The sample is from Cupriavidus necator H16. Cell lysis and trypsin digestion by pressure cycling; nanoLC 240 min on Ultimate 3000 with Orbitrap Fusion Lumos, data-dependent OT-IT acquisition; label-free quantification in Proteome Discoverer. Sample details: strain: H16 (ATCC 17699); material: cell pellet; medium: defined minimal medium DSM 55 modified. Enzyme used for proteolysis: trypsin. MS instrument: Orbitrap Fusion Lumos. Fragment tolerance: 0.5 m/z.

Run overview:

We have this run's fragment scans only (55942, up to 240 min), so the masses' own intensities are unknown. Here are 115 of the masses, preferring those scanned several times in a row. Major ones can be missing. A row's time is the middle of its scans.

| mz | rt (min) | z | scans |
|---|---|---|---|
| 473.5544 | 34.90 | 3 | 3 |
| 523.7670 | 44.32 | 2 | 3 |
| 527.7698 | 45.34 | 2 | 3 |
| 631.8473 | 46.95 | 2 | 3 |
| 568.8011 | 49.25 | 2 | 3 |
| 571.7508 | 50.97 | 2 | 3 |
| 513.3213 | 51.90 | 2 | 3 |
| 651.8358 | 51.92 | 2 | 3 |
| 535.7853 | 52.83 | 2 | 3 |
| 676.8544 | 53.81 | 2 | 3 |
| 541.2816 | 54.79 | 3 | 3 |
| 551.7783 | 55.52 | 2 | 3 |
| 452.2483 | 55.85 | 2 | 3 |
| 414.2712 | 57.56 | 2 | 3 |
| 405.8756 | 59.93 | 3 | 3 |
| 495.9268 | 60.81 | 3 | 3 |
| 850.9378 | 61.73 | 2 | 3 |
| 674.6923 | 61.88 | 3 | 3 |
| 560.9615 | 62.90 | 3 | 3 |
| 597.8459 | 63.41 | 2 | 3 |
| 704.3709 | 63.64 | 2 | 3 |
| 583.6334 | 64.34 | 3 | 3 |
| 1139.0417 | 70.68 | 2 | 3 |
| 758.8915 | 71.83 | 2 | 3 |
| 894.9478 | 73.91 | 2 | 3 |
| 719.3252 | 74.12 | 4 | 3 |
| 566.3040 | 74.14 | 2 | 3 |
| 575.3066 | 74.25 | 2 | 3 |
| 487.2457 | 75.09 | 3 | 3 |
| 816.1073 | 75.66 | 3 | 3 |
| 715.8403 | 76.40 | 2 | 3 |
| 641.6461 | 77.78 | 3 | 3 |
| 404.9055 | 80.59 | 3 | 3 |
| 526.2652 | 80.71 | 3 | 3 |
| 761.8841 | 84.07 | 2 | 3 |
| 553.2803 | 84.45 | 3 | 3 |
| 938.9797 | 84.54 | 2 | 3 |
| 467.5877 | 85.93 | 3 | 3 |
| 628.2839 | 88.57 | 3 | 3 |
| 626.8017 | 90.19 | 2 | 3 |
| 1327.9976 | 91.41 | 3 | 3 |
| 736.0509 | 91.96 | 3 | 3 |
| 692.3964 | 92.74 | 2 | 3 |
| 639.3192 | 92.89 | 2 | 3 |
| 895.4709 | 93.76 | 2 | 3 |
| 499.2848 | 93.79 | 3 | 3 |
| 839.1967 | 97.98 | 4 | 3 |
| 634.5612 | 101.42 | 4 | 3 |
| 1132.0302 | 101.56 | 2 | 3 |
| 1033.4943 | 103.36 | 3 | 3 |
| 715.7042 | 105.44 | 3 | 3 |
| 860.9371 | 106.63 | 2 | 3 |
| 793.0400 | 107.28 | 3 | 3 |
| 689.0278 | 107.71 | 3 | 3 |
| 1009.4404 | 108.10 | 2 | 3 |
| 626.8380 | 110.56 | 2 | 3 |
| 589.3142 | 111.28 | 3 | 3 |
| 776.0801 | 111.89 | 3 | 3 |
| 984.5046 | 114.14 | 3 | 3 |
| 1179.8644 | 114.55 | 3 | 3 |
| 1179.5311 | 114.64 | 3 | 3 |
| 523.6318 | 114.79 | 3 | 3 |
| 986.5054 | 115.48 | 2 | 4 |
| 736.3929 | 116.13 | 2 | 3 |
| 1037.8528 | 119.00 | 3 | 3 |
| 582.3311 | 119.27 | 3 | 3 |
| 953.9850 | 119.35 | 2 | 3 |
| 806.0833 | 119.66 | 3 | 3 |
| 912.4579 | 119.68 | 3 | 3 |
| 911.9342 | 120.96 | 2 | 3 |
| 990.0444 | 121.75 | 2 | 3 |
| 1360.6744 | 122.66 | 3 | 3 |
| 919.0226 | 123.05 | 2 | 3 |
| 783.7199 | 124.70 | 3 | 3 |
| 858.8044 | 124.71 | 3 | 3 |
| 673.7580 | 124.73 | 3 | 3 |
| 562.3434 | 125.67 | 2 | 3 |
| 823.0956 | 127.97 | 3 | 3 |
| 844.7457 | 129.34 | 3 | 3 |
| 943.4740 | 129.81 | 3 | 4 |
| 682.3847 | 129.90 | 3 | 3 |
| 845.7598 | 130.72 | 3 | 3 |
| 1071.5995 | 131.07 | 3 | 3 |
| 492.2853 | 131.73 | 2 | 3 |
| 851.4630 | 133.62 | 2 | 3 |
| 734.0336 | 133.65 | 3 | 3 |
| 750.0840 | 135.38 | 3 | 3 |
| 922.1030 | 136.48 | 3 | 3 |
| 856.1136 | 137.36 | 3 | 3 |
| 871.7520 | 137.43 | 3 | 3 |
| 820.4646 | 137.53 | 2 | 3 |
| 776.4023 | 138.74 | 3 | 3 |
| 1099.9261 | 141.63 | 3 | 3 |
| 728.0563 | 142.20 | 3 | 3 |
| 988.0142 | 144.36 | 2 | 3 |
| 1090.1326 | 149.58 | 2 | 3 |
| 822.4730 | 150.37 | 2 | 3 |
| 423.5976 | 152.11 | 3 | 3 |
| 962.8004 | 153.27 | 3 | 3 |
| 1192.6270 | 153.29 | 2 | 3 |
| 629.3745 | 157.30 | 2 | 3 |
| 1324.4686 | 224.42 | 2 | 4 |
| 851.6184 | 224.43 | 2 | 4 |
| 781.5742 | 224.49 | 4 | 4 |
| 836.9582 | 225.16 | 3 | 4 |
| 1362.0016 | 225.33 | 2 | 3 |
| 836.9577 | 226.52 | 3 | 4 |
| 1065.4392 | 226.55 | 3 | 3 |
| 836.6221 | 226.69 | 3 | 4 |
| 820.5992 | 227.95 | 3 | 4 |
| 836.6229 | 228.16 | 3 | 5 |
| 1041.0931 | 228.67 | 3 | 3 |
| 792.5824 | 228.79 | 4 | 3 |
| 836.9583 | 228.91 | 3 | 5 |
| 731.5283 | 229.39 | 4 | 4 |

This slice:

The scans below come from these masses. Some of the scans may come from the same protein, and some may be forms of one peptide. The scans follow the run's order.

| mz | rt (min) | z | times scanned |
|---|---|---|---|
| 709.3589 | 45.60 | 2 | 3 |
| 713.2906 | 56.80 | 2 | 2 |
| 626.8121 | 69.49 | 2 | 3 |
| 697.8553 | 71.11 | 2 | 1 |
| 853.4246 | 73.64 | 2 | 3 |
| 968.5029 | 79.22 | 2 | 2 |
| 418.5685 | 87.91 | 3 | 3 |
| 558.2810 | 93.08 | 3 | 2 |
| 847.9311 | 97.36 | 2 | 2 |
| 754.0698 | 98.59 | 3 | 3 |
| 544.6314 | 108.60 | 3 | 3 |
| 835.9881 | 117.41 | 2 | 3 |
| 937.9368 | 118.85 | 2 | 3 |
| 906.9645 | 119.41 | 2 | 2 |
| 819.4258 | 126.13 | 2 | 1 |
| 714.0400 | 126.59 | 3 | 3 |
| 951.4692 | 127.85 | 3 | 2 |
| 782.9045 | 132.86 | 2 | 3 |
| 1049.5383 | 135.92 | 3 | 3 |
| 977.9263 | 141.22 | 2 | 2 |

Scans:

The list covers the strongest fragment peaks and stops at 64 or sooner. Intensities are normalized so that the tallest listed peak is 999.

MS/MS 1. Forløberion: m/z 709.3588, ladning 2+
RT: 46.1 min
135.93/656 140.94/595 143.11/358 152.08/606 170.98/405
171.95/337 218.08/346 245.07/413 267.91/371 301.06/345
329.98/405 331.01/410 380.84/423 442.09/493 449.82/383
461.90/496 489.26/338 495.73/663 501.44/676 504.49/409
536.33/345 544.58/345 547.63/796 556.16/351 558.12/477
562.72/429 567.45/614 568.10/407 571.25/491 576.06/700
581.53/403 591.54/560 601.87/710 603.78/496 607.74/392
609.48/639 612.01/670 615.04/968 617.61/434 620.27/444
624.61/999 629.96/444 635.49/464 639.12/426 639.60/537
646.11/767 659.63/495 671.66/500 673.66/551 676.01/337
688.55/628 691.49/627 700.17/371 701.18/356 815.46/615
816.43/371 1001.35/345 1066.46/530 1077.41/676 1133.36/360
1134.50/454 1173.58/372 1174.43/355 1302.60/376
Explained peaks: {"y2": 218.08, "y8": 815.46, "y12": 1133.36, "y12(2+)": 567.45, "b2": 170.98, "a2": 143.11, "precursor-18(2+)": 700.17, "y8 13C": 816.43}
Peptide matches:
1. VANGGGM[Oxidation]AVQEAVAK (confidence 90%)

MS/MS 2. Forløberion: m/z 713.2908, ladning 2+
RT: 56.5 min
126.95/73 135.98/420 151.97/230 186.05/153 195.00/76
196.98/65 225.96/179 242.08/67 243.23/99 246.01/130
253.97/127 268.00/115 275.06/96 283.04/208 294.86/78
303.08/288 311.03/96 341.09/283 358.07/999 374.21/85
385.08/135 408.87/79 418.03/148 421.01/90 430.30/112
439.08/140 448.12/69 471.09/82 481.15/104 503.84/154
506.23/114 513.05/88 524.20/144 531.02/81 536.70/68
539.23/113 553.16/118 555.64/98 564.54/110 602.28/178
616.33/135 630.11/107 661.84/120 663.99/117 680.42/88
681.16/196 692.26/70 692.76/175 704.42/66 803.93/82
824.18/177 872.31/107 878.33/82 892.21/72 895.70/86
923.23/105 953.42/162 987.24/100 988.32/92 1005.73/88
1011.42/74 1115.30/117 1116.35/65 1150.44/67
Explained peaks: {"y2": 303.08, "y3": 418.03, "y6": 824.18, "y7": 987.24, "y8": 1115.30, "b2": 311.03, "b3": 439.08, "b4": 602.28, "y5-17": 692.26, "b3-18": 421.01, "a2": 283.04, "precursor-18(2+)": 704.42, "imm(Y)": 135.98, "y8 13C": 1116.35}
Peptide matches:
1. M[Oxidation]YQYDQYDQR (confidence 99%)

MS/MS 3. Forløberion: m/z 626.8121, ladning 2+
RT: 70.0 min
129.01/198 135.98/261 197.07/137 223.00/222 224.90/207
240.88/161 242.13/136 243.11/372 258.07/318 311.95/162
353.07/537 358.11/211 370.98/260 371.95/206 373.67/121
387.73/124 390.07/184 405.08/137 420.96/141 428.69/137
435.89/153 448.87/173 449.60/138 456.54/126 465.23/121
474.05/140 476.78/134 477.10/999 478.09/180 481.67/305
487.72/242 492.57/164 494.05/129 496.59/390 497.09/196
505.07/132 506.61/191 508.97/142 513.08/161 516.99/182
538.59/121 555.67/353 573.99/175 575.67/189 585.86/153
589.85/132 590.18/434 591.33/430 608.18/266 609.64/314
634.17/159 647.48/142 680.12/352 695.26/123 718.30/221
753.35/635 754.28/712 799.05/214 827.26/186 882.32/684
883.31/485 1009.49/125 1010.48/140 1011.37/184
Explained peaks: {"y4": 390.07, "y5": 477.10, "y6": 590.18, "y7": 753.35, "y8": 882.32, "y9": 1010.48, "b2": 243.11, "b3": 370.98, "b2-18": 224.90, "b3-18": 353.07, "imm(Y)": 135.98, "y5 13C": 478.09, "y8 13C": 883.31}
Peptide matches:
1. ELQEYISTGGR (confidence 99%)

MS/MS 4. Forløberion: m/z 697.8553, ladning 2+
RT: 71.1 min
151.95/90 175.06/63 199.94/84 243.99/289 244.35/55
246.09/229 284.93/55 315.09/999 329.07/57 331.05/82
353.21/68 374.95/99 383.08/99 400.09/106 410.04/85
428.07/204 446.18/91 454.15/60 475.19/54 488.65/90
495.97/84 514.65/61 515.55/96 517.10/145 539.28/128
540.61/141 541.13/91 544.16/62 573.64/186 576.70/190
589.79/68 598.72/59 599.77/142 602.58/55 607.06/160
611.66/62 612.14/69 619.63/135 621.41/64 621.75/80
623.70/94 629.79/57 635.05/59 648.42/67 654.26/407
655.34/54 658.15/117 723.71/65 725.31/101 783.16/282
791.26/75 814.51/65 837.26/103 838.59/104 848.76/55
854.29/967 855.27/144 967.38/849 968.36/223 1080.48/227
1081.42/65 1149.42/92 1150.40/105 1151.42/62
Explained peaks: {"y1": 175.06, "y2": 246.09, "y4": 446.18, "y5": 517.10, "y6": 654.26, "y7": 783.16, "y8": 854.29, "y9": 967.38, "y10": 1080.48, "y10(2+)": 540.61, "y11(2+)": 576.70, "y12(2+)": 611.66, "b3": 243.99, "b4": 315.09, "b5": 428.07, "b6": 541.13, "b7": 612.14, "b12": 1149.42, "y8-17": 837.26, "b5-18": 410.04, "a5": 400.09, "y6 13C": 655.34, "y8 13C": 855.27, "y9 13C": 968.36, "y10 13C": 1081.42}
Peptide matches:
1. DGAAILAEHAAEAR (confidence 99%)

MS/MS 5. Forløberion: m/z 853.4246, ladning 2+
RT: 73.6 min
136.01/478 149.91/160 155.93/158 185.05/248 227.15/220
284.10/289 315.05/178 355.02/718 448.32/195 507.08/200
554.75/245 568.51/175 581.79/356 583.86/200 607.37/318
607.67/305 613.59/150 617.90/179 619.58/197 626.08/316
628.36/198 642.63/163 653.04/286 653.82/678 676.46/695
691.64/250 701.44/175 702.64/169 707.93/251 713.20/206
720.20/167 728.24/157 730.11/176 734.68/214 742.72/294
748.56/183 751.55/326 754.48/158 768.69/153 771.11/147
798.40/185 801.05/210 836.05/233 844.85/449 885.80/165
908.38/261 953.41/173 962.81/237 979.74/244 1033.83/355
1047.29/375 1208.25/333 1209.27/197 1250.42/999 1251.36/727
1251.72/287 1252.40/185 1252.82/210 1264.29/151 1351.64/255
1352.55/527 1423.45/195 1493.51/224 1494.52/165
Explained peaks: {"y7": 908.38, "y11": 1250.42, "y11(2+)": 626.08, "y12": 1351.64, "y12(2+)": 676.46, "y14": 1493.51, "b3": 284.10, "b4": 355.02, "b9": 798.40, "a2": 185.05, "y11 13C": 1251.36, "y14 13C": 1494.52}
Peptide matches:
1. VIAATPASSQEEAFER (confidence 90%)

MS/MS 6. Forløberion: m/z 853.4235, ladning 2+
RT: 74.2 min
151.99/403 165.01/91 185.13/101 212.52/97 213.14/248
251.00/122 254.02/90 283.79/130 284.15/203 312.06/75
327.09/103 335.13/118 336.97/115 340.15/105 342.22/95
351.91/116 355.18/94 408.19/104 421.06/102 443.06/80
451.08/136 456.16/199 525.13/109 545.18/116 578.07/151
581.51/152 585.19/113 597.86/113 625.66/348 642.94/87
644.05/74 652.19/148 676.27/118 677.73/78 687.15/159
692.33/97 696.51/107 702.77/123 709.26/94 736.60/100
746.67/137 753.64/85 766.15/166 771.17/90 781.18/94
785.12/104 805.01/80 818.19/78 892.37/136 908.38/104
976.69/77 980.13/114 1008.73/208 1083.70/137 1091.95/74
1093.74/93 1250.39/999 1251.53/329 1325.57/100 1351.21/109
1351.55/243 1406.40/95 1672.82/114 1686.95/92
The same precursor as scan 5. Recurring here: scan 5's b3, b4, y11, y11(2+), y12 and y12(2+).
Explained peaks: {"y3": 451.08, "y11": 1250.39, "y11(2+)": 625.66, "y12": 1351.55, "y12(2+)": 676.27, "b2": 213.14, "b3": 284.15, "b4": 355.18, "b5": 456.16, "b4-18": 336.97, "a2": 185.13, "a4": 327.09, "a6": 525.13, "y7 or b10-18": 908.38, "y11 13C": 1251.53}
Peptide matches:
1. VIAATPASSQEEAFER (confidence 90%)

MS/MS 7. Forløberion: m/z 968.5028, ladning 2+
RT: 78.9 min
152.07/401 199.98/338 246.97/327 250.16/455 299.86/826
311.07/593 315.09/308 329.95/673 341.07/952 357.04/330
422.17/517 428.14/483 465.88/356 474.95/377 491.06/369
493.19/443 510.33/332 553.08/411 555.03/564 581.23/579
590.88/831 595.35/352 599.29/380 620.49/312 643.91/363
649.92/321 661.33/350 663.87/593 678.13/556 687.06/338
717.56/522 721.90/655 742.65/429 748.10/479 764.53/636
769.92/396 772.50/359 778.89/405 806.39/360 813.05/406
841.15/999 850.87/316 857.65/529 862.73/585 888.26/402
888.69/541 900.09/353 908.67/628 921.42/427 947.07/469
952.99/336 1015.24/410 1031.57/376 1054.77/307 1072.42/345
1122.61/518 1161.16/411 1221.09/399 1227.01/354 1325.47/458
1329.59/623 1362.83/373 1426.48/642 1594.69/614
Explained peaks: {"y9": 1015.24, "y14": 1426.48, "y16": 1594.69, "b6": 510.33, "b7": 581.23, "b8": 678.13, "b11": 921.42}
Peptide matches:
1. AAAQPAAPTAAGTEPVPM[Oxidation]LR (confidence 90%)

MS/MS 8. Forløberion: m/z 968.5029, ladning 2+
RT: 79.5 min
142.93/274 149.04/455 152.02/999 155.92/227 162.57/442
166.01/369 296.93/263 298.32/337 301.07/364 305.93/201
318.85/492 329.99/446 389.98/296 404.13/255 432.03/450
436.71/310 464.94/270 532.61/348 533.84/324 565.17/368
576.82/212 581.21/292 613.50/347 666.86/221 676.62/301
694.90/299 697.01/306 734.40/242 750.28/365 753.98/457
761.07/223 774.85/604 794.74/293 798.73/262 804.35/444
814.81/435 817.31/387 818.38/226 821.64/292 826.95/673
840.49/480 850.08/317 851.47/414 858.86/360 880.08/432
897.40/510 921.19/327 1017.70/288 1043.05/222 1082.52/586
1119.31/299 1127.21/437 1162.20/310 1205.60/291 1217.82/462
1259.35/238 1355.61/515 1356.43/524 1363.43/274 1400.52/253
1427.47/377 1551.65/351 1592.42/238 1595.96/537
Explained peaks: {"y13": 1355.61, "y18(2+)": 897.40, "b2": 142.93, "b7": 581.21, "y5-18": 613.50, "y13 13C": 1356.43}
Peptide matches:
1. AAAQPAAPTAAGTEPVPM[Oxidation]LR (confidence 90%)

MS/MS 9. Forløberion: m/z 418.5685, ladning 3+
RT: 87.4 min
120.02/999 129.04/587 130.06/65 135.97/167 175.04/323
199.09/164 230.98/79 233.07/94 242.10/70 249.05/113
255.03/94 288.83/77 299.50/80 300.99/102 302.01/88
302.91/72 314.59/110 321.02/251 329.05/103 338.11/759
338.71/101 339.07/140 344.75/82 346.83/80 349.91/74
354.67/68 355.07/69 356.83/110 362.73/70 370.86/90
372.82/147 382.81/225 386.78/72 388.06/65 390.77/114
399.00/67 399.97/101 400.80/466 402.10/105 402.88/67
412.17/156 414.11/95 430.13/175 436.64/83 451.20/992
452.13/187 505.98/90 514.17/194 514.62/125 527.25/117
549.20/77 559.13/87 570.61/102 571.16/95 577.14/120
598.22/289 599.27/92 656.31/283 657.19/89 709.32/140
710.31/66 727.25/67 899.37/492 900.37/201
Explained peaks: {"y1": 175.04, "y2": 338.11, "y3": 451.20, "y4": 598.22, "y5": 727.25, "y7": 899.37, "y8(2+)": 514.17, "y9(2+)": 570.61, "b4": 412.17, "b5": 527.25, "b6": 656.31, "b7(2+)": 402.10, "y5-18": 709.32, "a2": 199.09, "imm(F)": 120.02, "imm(Y)": 135.97, "y3 13C": 452.13, "y4 13C": 599.27, "b6 13C": 657.19, "y7 13C": 900.37}
Peptide matches:
1. LLKGDEFLYR (confidence 99%)

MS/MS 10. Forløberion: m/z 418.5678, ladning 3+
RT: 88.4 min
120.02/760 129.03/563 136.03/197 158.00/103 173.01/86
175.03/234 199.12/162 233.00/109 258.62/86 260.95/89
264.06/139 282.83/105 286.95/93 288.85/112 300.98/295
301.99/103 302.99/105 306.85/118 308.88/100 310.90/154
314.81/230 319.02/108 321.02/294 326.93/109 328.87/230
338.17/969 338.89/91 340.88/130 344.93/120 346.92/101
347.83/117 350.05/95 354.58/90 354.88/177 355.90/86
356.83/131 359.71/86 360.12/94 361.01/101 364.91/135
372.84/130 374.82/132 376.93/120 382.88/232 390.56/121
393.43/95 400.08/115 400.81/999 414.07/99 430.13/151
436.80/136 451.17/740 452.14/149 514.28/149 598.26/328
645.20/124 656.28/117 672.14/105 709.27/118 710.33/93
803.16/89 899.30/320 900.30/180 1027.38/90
Same precursor as scan 9. The peaks in common include that scan's b6, y1, y2, y3, y4, y7 and y8(2+).
Explained peaks: {"y1": 175.03, "y2": 338.17, "y3": 451.17, "y4": 598.26, "y7": 899.30, "y8": 1027.38, "y8(2+)": 514.28, "b5(2+)": 264.06, "b6": 656.28, "b6(2+)": 328.87, "y1-17": 158.00, "a2": 199.12, "imm(F)": 120.02, "imm(Y)": 136.03, "y3 13C": 452.14, "y7 13C": 900.30}
Peptide matches:
1. LLKGDEFLYR (confidence 99%)

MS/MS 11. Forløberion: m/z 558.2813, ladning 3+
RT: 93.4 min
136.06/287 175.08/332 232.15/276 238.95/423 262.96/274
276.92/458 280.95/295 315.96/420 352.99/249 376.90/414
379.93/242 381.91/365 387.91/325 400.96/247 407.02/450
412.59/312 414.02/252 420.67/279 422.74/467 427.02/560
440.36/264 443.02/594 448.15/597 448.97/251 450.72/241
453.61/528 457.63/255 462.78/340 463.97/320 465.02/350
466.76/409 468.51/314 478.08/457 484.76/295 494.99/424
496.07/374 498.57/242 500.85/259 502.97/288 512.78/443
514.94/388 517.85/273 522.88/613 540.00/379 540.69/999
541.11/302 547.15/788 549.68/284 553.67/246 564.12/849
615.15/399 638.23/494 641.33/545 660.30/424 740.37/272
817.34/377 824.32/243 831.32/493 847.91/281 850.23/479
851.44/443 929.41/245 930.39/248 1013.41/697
Explained peaks: {"y1": 175.08, "y2": 232.15, "y4": 448.15, "y5": 547.15, "y6": 660.30, "y7(2+)": 412.59, "b9": 1013.41, "imm(Y)": 136.06}
Peptide matches:
1. RGDVTSSFYIVTDGR (confidence 90%)

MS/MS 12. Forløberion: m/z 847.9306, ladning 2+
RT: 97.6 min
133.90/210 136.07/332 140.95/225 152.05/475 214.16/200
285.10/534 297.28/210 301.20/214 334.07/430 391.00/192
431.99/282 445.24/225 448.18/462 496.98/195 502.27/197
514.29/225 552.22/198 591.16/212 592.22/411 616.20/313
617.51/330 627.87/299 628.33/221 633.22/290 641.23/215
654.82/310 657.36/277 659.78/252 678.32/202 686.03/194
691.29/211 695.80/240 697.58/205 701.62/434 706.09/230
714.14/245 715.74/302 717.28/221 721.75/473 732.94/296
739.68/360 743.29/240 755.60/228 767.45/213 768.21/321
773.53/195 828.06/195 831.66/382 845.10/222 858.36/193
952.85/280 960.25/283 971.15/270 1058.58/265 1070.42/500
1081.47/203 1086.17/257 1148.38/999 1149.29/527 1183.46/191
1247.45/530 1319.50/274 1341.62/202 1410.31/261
Explained peaks: {"y4": 445.24, "y11": 1148.38, "y12": 1247.45, "y13(2+)": 706.09, "b2": 214.16, "b3": 285.10, "b4": 448.18, "b7": 701.62, "b13-18": 1319.50, "imm(Y)": 136.07, "y11 13C": 1149.29}
Peptide matches:
1. NVAYVPGAPFYASNPK (confidence 90%)

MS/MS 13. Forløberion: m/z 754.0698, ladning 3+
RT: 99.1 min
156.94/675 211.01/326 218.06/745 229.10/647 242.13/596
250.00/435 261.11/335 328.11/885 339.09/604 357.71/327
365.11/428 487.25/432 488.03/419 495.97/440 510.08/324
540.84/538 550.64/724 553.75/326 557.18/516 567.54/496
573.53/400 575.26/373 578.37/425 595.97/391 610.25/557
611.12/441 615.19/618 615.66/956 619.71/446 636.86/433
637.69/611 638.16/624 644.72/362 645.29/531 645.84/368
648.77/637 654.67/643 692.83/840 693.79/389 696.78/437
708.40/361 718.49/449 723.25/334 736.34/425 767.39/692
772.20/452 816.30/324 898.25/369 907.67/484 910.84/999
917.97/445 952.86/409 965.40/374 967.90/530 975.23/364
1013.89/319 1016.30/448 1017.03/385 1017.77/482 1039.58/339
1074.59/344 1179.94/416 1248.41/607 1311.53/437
Explained peaks: {"y2": 218.06, "y6": 575.26, "y8": 816.30, "y12(2+)": 615.66, "y15(3+)": 540.84, "y17(2+)": 910.84, "y18(3+)": 645.29, "y19(2+)": 1017.03, "b2": 229.10, "b3": 328.11, "b13(2+)": 723.25}
Peptide matches:
1. EVVLAEAYRDAQVIKGQGDAK (confidence 90%)

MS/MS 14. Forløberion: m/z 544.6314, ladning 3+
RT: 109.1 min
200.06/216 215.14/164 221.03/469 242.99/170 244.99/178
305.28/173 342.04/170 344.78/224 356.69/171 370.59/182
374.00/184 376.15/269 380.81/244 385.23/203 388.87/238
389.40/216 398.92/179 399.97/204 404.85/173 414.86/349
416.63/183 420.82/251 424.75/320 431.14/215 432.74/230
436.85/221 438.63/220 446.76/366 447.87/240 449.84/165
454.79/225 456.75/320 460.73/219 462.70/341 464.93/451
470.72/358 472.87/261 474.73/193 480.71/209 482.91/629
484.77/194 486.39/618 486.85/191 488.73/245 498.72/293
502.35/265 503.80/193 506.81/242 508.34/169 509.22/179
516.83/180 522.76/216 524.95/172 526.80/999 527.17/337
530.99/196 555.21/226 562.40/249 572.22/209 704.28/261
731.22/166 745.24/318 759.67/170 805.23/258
Explained peaks: {"y3": 389.40, "y4": 486.39, "y6": 704.28, "b8(2+)": 464.93}
Peptide matches:
1. LPYDPVKDFAPITR (confidence 90%)

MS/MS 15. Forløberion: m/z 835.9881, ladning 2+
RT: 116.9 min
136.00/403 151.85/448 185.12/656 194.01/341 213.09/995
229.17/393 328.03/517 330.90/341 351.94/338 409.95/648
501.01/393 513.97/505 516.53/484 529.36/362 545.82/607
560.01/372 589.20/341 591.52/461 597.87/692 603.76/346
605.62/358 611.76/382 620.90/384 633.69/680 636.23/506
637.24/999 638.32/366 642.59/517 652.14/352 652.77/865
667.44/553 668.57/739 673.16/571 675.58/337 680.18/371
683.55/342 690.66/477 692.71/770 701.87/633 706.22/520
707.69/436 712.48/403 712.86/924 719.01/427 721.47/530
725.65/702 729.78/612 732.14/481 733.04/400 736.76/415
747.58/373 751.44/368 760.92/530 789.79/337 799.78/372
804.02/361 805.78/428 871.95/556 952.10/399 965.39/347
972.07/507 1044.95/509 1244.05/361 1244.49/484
Explained peaks: {"y12": 1244.49, "b2": 213.09, "a2": 185.12}
Peptide matches:
1. VLITTGSQQALDLIAK (confidence 85%)

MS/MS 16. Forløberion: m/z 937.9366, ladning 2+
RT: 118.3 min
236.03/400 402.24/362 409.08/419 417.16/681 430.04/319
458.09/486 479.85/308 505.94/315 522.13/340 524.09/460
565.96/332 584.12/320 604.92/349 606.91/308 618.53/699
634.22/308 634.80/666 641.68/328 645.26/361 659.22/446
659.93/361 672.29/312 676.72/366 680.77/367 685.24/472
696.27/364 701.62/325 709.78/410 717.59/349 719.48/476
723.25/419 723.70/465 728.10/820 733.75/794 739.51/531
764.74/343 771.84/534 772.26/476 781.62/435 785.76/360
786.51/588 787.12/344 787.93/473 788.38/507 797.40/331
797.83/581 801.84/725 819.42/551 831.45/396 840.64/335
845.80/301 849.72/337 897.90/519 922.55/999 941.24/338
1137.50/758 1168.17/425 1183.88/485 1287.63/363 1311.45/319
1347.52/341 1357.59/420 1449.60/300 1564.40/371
Explained peaks: {"y4": 409.08, "y5": 522.13, "b9": 922.55, "b12": 1137.50}
Peptide matches:
1. HFGLANPQGSGASELFGDA (confidence 60%)

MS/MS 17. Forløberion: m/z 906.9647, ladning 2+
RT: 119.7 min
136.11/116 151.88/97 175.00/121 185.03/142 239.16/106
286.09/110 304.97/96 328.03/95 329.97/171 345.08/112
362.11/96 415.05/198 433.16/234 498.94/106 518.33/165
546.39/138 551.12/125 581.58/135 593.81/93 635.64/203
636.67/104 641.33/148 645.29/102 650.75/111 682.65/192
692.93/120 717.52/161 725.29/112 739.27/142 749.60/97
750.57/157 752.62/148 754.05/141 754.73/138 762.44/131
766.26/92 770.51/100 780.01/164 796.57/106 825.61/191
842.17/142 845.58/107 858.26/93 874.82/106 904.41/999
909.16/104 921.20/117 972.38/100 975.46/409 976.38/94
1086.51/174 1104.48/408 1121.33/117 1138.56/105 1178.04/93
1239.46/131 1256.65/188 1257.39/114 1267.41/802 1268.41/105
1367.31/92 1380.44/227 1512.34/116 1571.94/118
Explained peaks: {"y1": 175.00, "y3": 345.08, "y8": 904.41, "y9": 975.46, "y10": 1104.48, "y11": 1267.41, "b2": 185.03, "b3": 286.09, "b4": 433.16, "y10-18": 1086.51, "b4-18": 415.05, "imm(Y)": 136.11, "y9 13C": 976.38, "y11 13C": 1268.41}
Peptide matches:
1. IATM[Oxidation]IYEAPLGEYIGR (confidence 99%)

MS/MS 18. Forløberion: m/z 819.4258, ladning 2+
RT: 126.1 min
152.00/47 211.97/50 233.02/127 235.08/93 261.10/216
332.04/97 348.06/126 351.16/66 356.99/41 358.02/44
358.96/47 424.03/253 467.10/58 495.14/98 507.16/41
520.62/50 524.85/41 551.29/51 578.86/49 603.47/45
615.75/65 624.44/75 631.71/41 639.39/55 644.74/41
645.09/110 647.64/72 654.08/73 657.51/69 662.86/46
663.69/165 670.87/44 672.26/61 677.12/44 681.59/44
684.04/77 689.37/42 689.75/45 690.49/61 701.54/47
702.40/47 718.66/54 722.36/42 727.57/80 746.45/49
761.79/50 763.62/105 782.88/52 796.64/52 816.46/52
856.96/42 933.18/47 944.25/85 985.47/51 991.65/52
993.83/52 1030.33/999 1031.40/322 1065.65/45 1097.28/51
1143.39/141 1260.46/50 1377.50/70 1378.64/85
Explained peaks: {"y6": 672.26, "y9": 1030.33, "y10": 1143.39, "y12": 1377.50, "y12(2+)": 689.37, "b2": 261.10, "b3": 424.03, "b4": 495.14, "y6-18": 654.08, "a2": 233.02, "a12": 1378.64, "y9 13C": 1031.40}
Peptide matches:
1. FLYALPNFQNPTGR (confidence 90%)

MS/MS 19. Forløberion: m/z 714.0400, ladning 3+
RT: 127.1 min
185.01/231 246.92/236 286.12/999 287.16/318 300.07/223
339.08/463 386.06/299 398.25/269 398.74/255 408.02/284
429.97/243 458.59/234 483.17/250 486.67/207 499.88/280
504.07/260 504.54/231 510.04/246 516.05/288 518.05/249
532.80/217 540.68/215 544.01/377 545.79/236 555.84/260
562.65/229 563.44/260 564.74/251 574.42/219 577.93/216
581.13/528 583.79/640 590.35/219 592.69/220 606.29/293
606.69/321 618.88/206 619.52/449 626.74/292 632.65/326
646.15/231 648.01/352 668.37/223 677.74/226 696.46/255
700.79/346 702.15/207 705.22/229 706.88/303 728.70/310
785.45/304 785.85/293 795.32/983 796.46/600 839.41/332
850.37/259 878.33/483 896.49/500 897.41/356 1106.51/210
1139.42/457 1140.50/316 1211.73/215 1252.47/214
Explained peaks: {"y7": 795.32, "y7(2+)": 398.25, "y8": 896.49, "y10": 1139.42, "y11": 1252.47, "y11(2+)": 626.74, "y12(2+)": 700.79, "y13(2+)": 728.70, "y14(2+)": 785.45, "y15(2+)": 850.37, "y16(2+)": 878.33, "b3": 286.12, "y7 13C": 796.46, "y8 13C": 897.41, "y10 13C": 1140.50}
Peptide matches:
1. GDLVGELGFIDQTPHSLSVR (confidence 99%)

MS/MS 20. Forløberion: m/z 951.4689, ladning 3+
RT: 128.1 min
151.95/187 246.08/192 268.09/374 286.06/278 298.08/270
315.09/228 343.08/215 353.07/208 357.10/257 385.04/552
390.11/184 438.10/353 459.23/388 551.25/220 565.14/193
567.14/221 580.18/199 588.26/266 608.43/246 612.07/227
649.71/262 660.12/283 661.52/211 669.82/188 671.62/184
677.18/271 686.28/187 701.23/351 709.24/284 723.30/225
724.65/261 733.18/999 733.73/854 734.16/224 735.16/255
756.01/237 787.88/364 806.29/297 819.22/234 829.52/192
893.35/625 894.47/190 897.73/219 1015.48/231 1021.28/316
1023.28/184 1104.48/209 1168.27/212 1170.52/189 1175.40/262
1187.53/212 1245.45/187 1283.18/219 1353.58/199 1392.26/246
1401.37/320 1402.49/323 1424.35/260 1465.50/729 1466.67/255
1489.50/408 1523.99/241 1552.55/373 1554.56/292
Explained peaks: {"y2": 246.08, "y4": 459.23, "y5": 588.26, "y6": 735.16, "y7": 806.29, "y8": 893.35, "y9": 1021.28, "y10": 1168.27, "y13": 1465.50, "y13(2+)": 733.18, "y14": 1552.55, "b3": 286.06, "b4": 385.04, "b12": 1187.53, "b3-18": 268.09, "b5-18": 438.10, "b6-18": 551.25, "b12-17": 1170.52, "b24-18(2+)": 1245.45, "a4": 357.10, "y8 13C": 894.47, "y13 13C": 1466.67}
Peptide matches:
1. ATLVALQTFGNALSPEAM[Oxidation]QSAM[Oxidation]ENVAR (confidence 99%)

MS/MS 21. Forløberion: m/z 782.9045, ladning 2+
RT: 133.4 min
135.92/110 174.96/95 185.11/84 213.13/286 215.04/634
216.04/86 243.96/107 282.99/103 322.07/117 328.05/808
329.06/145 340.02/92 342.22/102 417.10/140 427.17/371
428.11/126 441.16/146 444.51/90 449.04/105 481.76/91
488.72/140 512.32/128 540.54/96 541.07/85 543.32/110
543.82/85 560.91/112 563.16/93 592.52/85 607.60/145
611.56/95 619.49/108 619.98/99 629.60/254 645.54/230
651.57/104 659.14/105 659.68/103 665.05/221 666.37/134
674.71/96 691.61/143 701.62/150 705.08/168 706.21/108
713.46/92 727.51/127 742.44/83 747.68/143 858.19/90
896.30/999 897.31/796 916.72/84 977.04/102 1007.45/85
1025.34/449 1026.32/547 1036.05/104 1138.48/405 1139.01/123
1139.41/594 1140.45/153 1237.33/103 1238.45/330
Explained peaks: {"y1": 174.96, "y2": 322.07, "y7": 896.30, "y8": 1025.34, "y9": 1138.48, "y10(2+)": 619.49, "b2": 215.04, "b3": 328.05, "b4": 427.17, "a5": 512.32, "b4 13C": 428.11}
Peptide matches:
1. DVLVLEPNSEFFR (confidence 99%)

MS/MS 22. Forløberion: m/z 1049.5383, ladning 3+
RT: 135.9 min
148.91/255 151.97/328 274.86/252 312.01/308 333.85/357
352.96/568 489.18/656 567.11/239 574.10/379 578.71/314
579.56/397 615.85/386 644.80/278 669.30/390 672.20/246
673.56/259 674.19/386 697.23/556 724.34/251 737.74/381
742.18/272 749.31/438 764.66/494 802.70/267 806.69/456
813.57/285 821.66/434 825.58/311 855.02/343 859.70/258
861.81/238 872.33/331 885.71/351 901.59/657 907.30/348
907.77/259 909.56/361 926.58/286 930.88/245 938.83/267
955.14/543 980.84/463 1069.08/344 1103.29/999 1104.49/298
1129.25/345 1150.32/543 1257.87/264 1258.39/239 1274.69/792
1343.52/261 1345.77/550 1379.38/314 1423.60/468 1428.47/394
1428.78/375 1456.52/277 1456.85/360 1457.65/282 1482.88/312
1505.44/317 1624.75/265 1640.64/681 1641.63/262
Explained peaks: {"y5": 489.18, "y9": 907.30, "y11": 1103.29, "y13(2+)": 669.30, "y15": 1505.44, "y18(2+)": 901.59, "y19(2+)": 930.88, "b10(2+)": 579.56, "b13": 1343.52, "b13(2+)": 672.20, "b14": 1456.52, "b16": 1640.64, "b3-18": 312.01, "a12": 1258.39, "b16 13C": 1641.63}
Peptide matches:
1. VTERPEVISFAGGLPSPASFPVAAM[Oxidation]EAATAR with an M+1 precursor (confidence 70%)

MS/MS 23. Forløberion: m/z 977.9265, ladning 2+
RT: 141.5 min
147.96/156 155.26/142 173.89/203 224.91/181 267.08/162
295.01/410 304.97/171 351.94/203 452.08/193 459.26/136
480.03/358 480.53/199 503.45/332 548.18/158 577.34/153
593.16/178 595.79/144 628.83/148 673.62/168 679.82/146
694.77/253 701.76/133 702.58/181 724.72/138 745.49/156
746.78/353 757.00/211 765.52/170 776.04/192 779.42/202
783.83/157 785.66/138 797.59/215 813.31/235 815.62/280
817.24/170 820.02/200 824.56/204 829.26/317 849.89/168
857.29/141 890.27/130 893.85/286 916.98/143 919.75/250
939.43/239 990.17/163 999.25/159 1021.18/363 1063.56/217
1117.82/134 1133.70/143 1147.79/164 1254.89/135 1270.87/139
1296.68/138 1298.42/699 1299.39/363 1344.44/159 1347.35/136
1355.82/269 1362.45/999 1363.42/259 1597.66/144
Explained peaks: {"y11": 1362.45, "b2": 295.01, "b3": 351.94, "b4": 480.03, "b5": 593.16, "y2-17": 304.97, "y11-18": 1344.44, "a2": 267.08, "a4 or y3-17": 452.08, "y11 13C": 1363.42}
Peptide matches:
1. M[Oxidation]FGQIPDFTNGFDFM[Oxidation]R (confidence 90%)

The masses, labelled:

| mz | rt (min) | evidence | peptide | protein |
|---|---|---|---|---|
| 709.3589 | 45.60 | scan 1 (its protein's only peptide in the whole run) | VANGGGM[Oxidation]AVQEAVAK | fadD3 (rests on one peptide) |
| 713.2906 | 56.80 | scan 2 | M[Oxidation]YQYDQYDQR | cysI1 |
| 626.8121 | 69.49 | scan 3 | ELQEYISTGGR | hoxI |
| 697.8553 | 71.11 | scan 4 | DGAAILAEHAAEAR | hoxI |
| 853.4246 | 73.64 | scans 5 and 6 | VIAATPASSQEEAFER | ruvB |
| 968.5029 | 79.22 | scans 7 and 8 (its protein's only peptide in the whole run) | AAAQPAAPTAAGTEPVPM[Oxidation]LR | cheB (rests on one peptide) |
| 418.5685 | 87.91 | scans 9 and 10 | LLKGDEFLYR | hoxI |
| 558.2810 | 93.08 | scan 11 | RGDVTSSFYIVTDGR | hoxI |
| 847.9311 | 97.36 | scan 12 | NVAYVPGAPFYASNPK | PLP-dependent aminotransferase family protein (Q0K8C9) |
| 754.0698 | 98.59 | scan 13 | EVVLAEAYRDAQVIKGQGDAK | hflC1 |
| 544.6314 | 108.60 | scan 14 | LPYDPVKDFAPITR | Probable extra-cytoplasmic solute receptor (Q0K4S1) |
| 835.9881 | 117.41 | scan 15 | VLITTGSQQALDLIAK | PLP-dependent aminotransferase family protein (Q0K8C9) |
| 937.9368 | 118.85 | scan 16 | HFGLANPQGSGASELFGDA (uncertain) | ruvB, if the peptide is right |
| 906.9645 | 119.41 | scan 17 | IATM[Oxidation]IYEAPLGEYIGR | hoxI |
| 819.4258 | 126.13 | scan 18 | FLYALPNFQNPTGR | PLP-dependent aminotransferase family protein (Q0K8C9) |
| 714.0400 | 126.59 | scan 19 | GDLVGELGFIDQTPHSLSVR | hoxI |
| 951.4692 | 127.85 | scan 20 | ATLVALQTFGNALSPEAM[Oxidation]QSAM[Oxidation]ENVAR | Hypothetical membrane associated protein (Q0KFC8) |
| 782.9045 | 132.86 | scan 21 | DVLVLEPNSEFFR | hflC1 |
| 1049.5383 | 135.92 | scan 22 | VTERPEVISFAGGLPSPASFPVAAM[Oxidation]EAATAR with an M+1 precursor (uncertain) | PLP-dependent aminotransferase family protein (Q0K8C9), if the peptide is right |
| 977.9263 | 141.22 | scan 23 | M[Oxidation]FGQIPDFTNGFDFM[Oxidation]R | Hypothetical membrane associated protein (Q0KFC8) |

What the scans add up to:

- Scans 3, 4, 9, 10, 11, 17 and 19: 6 peptides of Cyclic nucleotide-binding domain-containing protein (hoxI, Q79IN9). These scans cover residues 9-63, 85-104 and 154-164 of its 167 residues.
- Scans 12, 15 and 18: 3 peptides of PLP-dependent aminotransferase family protein (H16_A2662, Q0K8C9). These scans cover residues 89-104, 159-172 and 339-354 of its 396 residues. Scan 22 may belong here too.
- Scans 13 and 21: 2 peptides of Protein HflC (hflC1, Q0K970). These scans cover residues 216-236 and 270-282 of its 302 residues.
- Scans 20 and 23: 2 peptides of Hypothetical membrane associated protein (H16_A0141, Q0KFC8). These scans cover residues 1-16 and 78-104 of its 263 residues.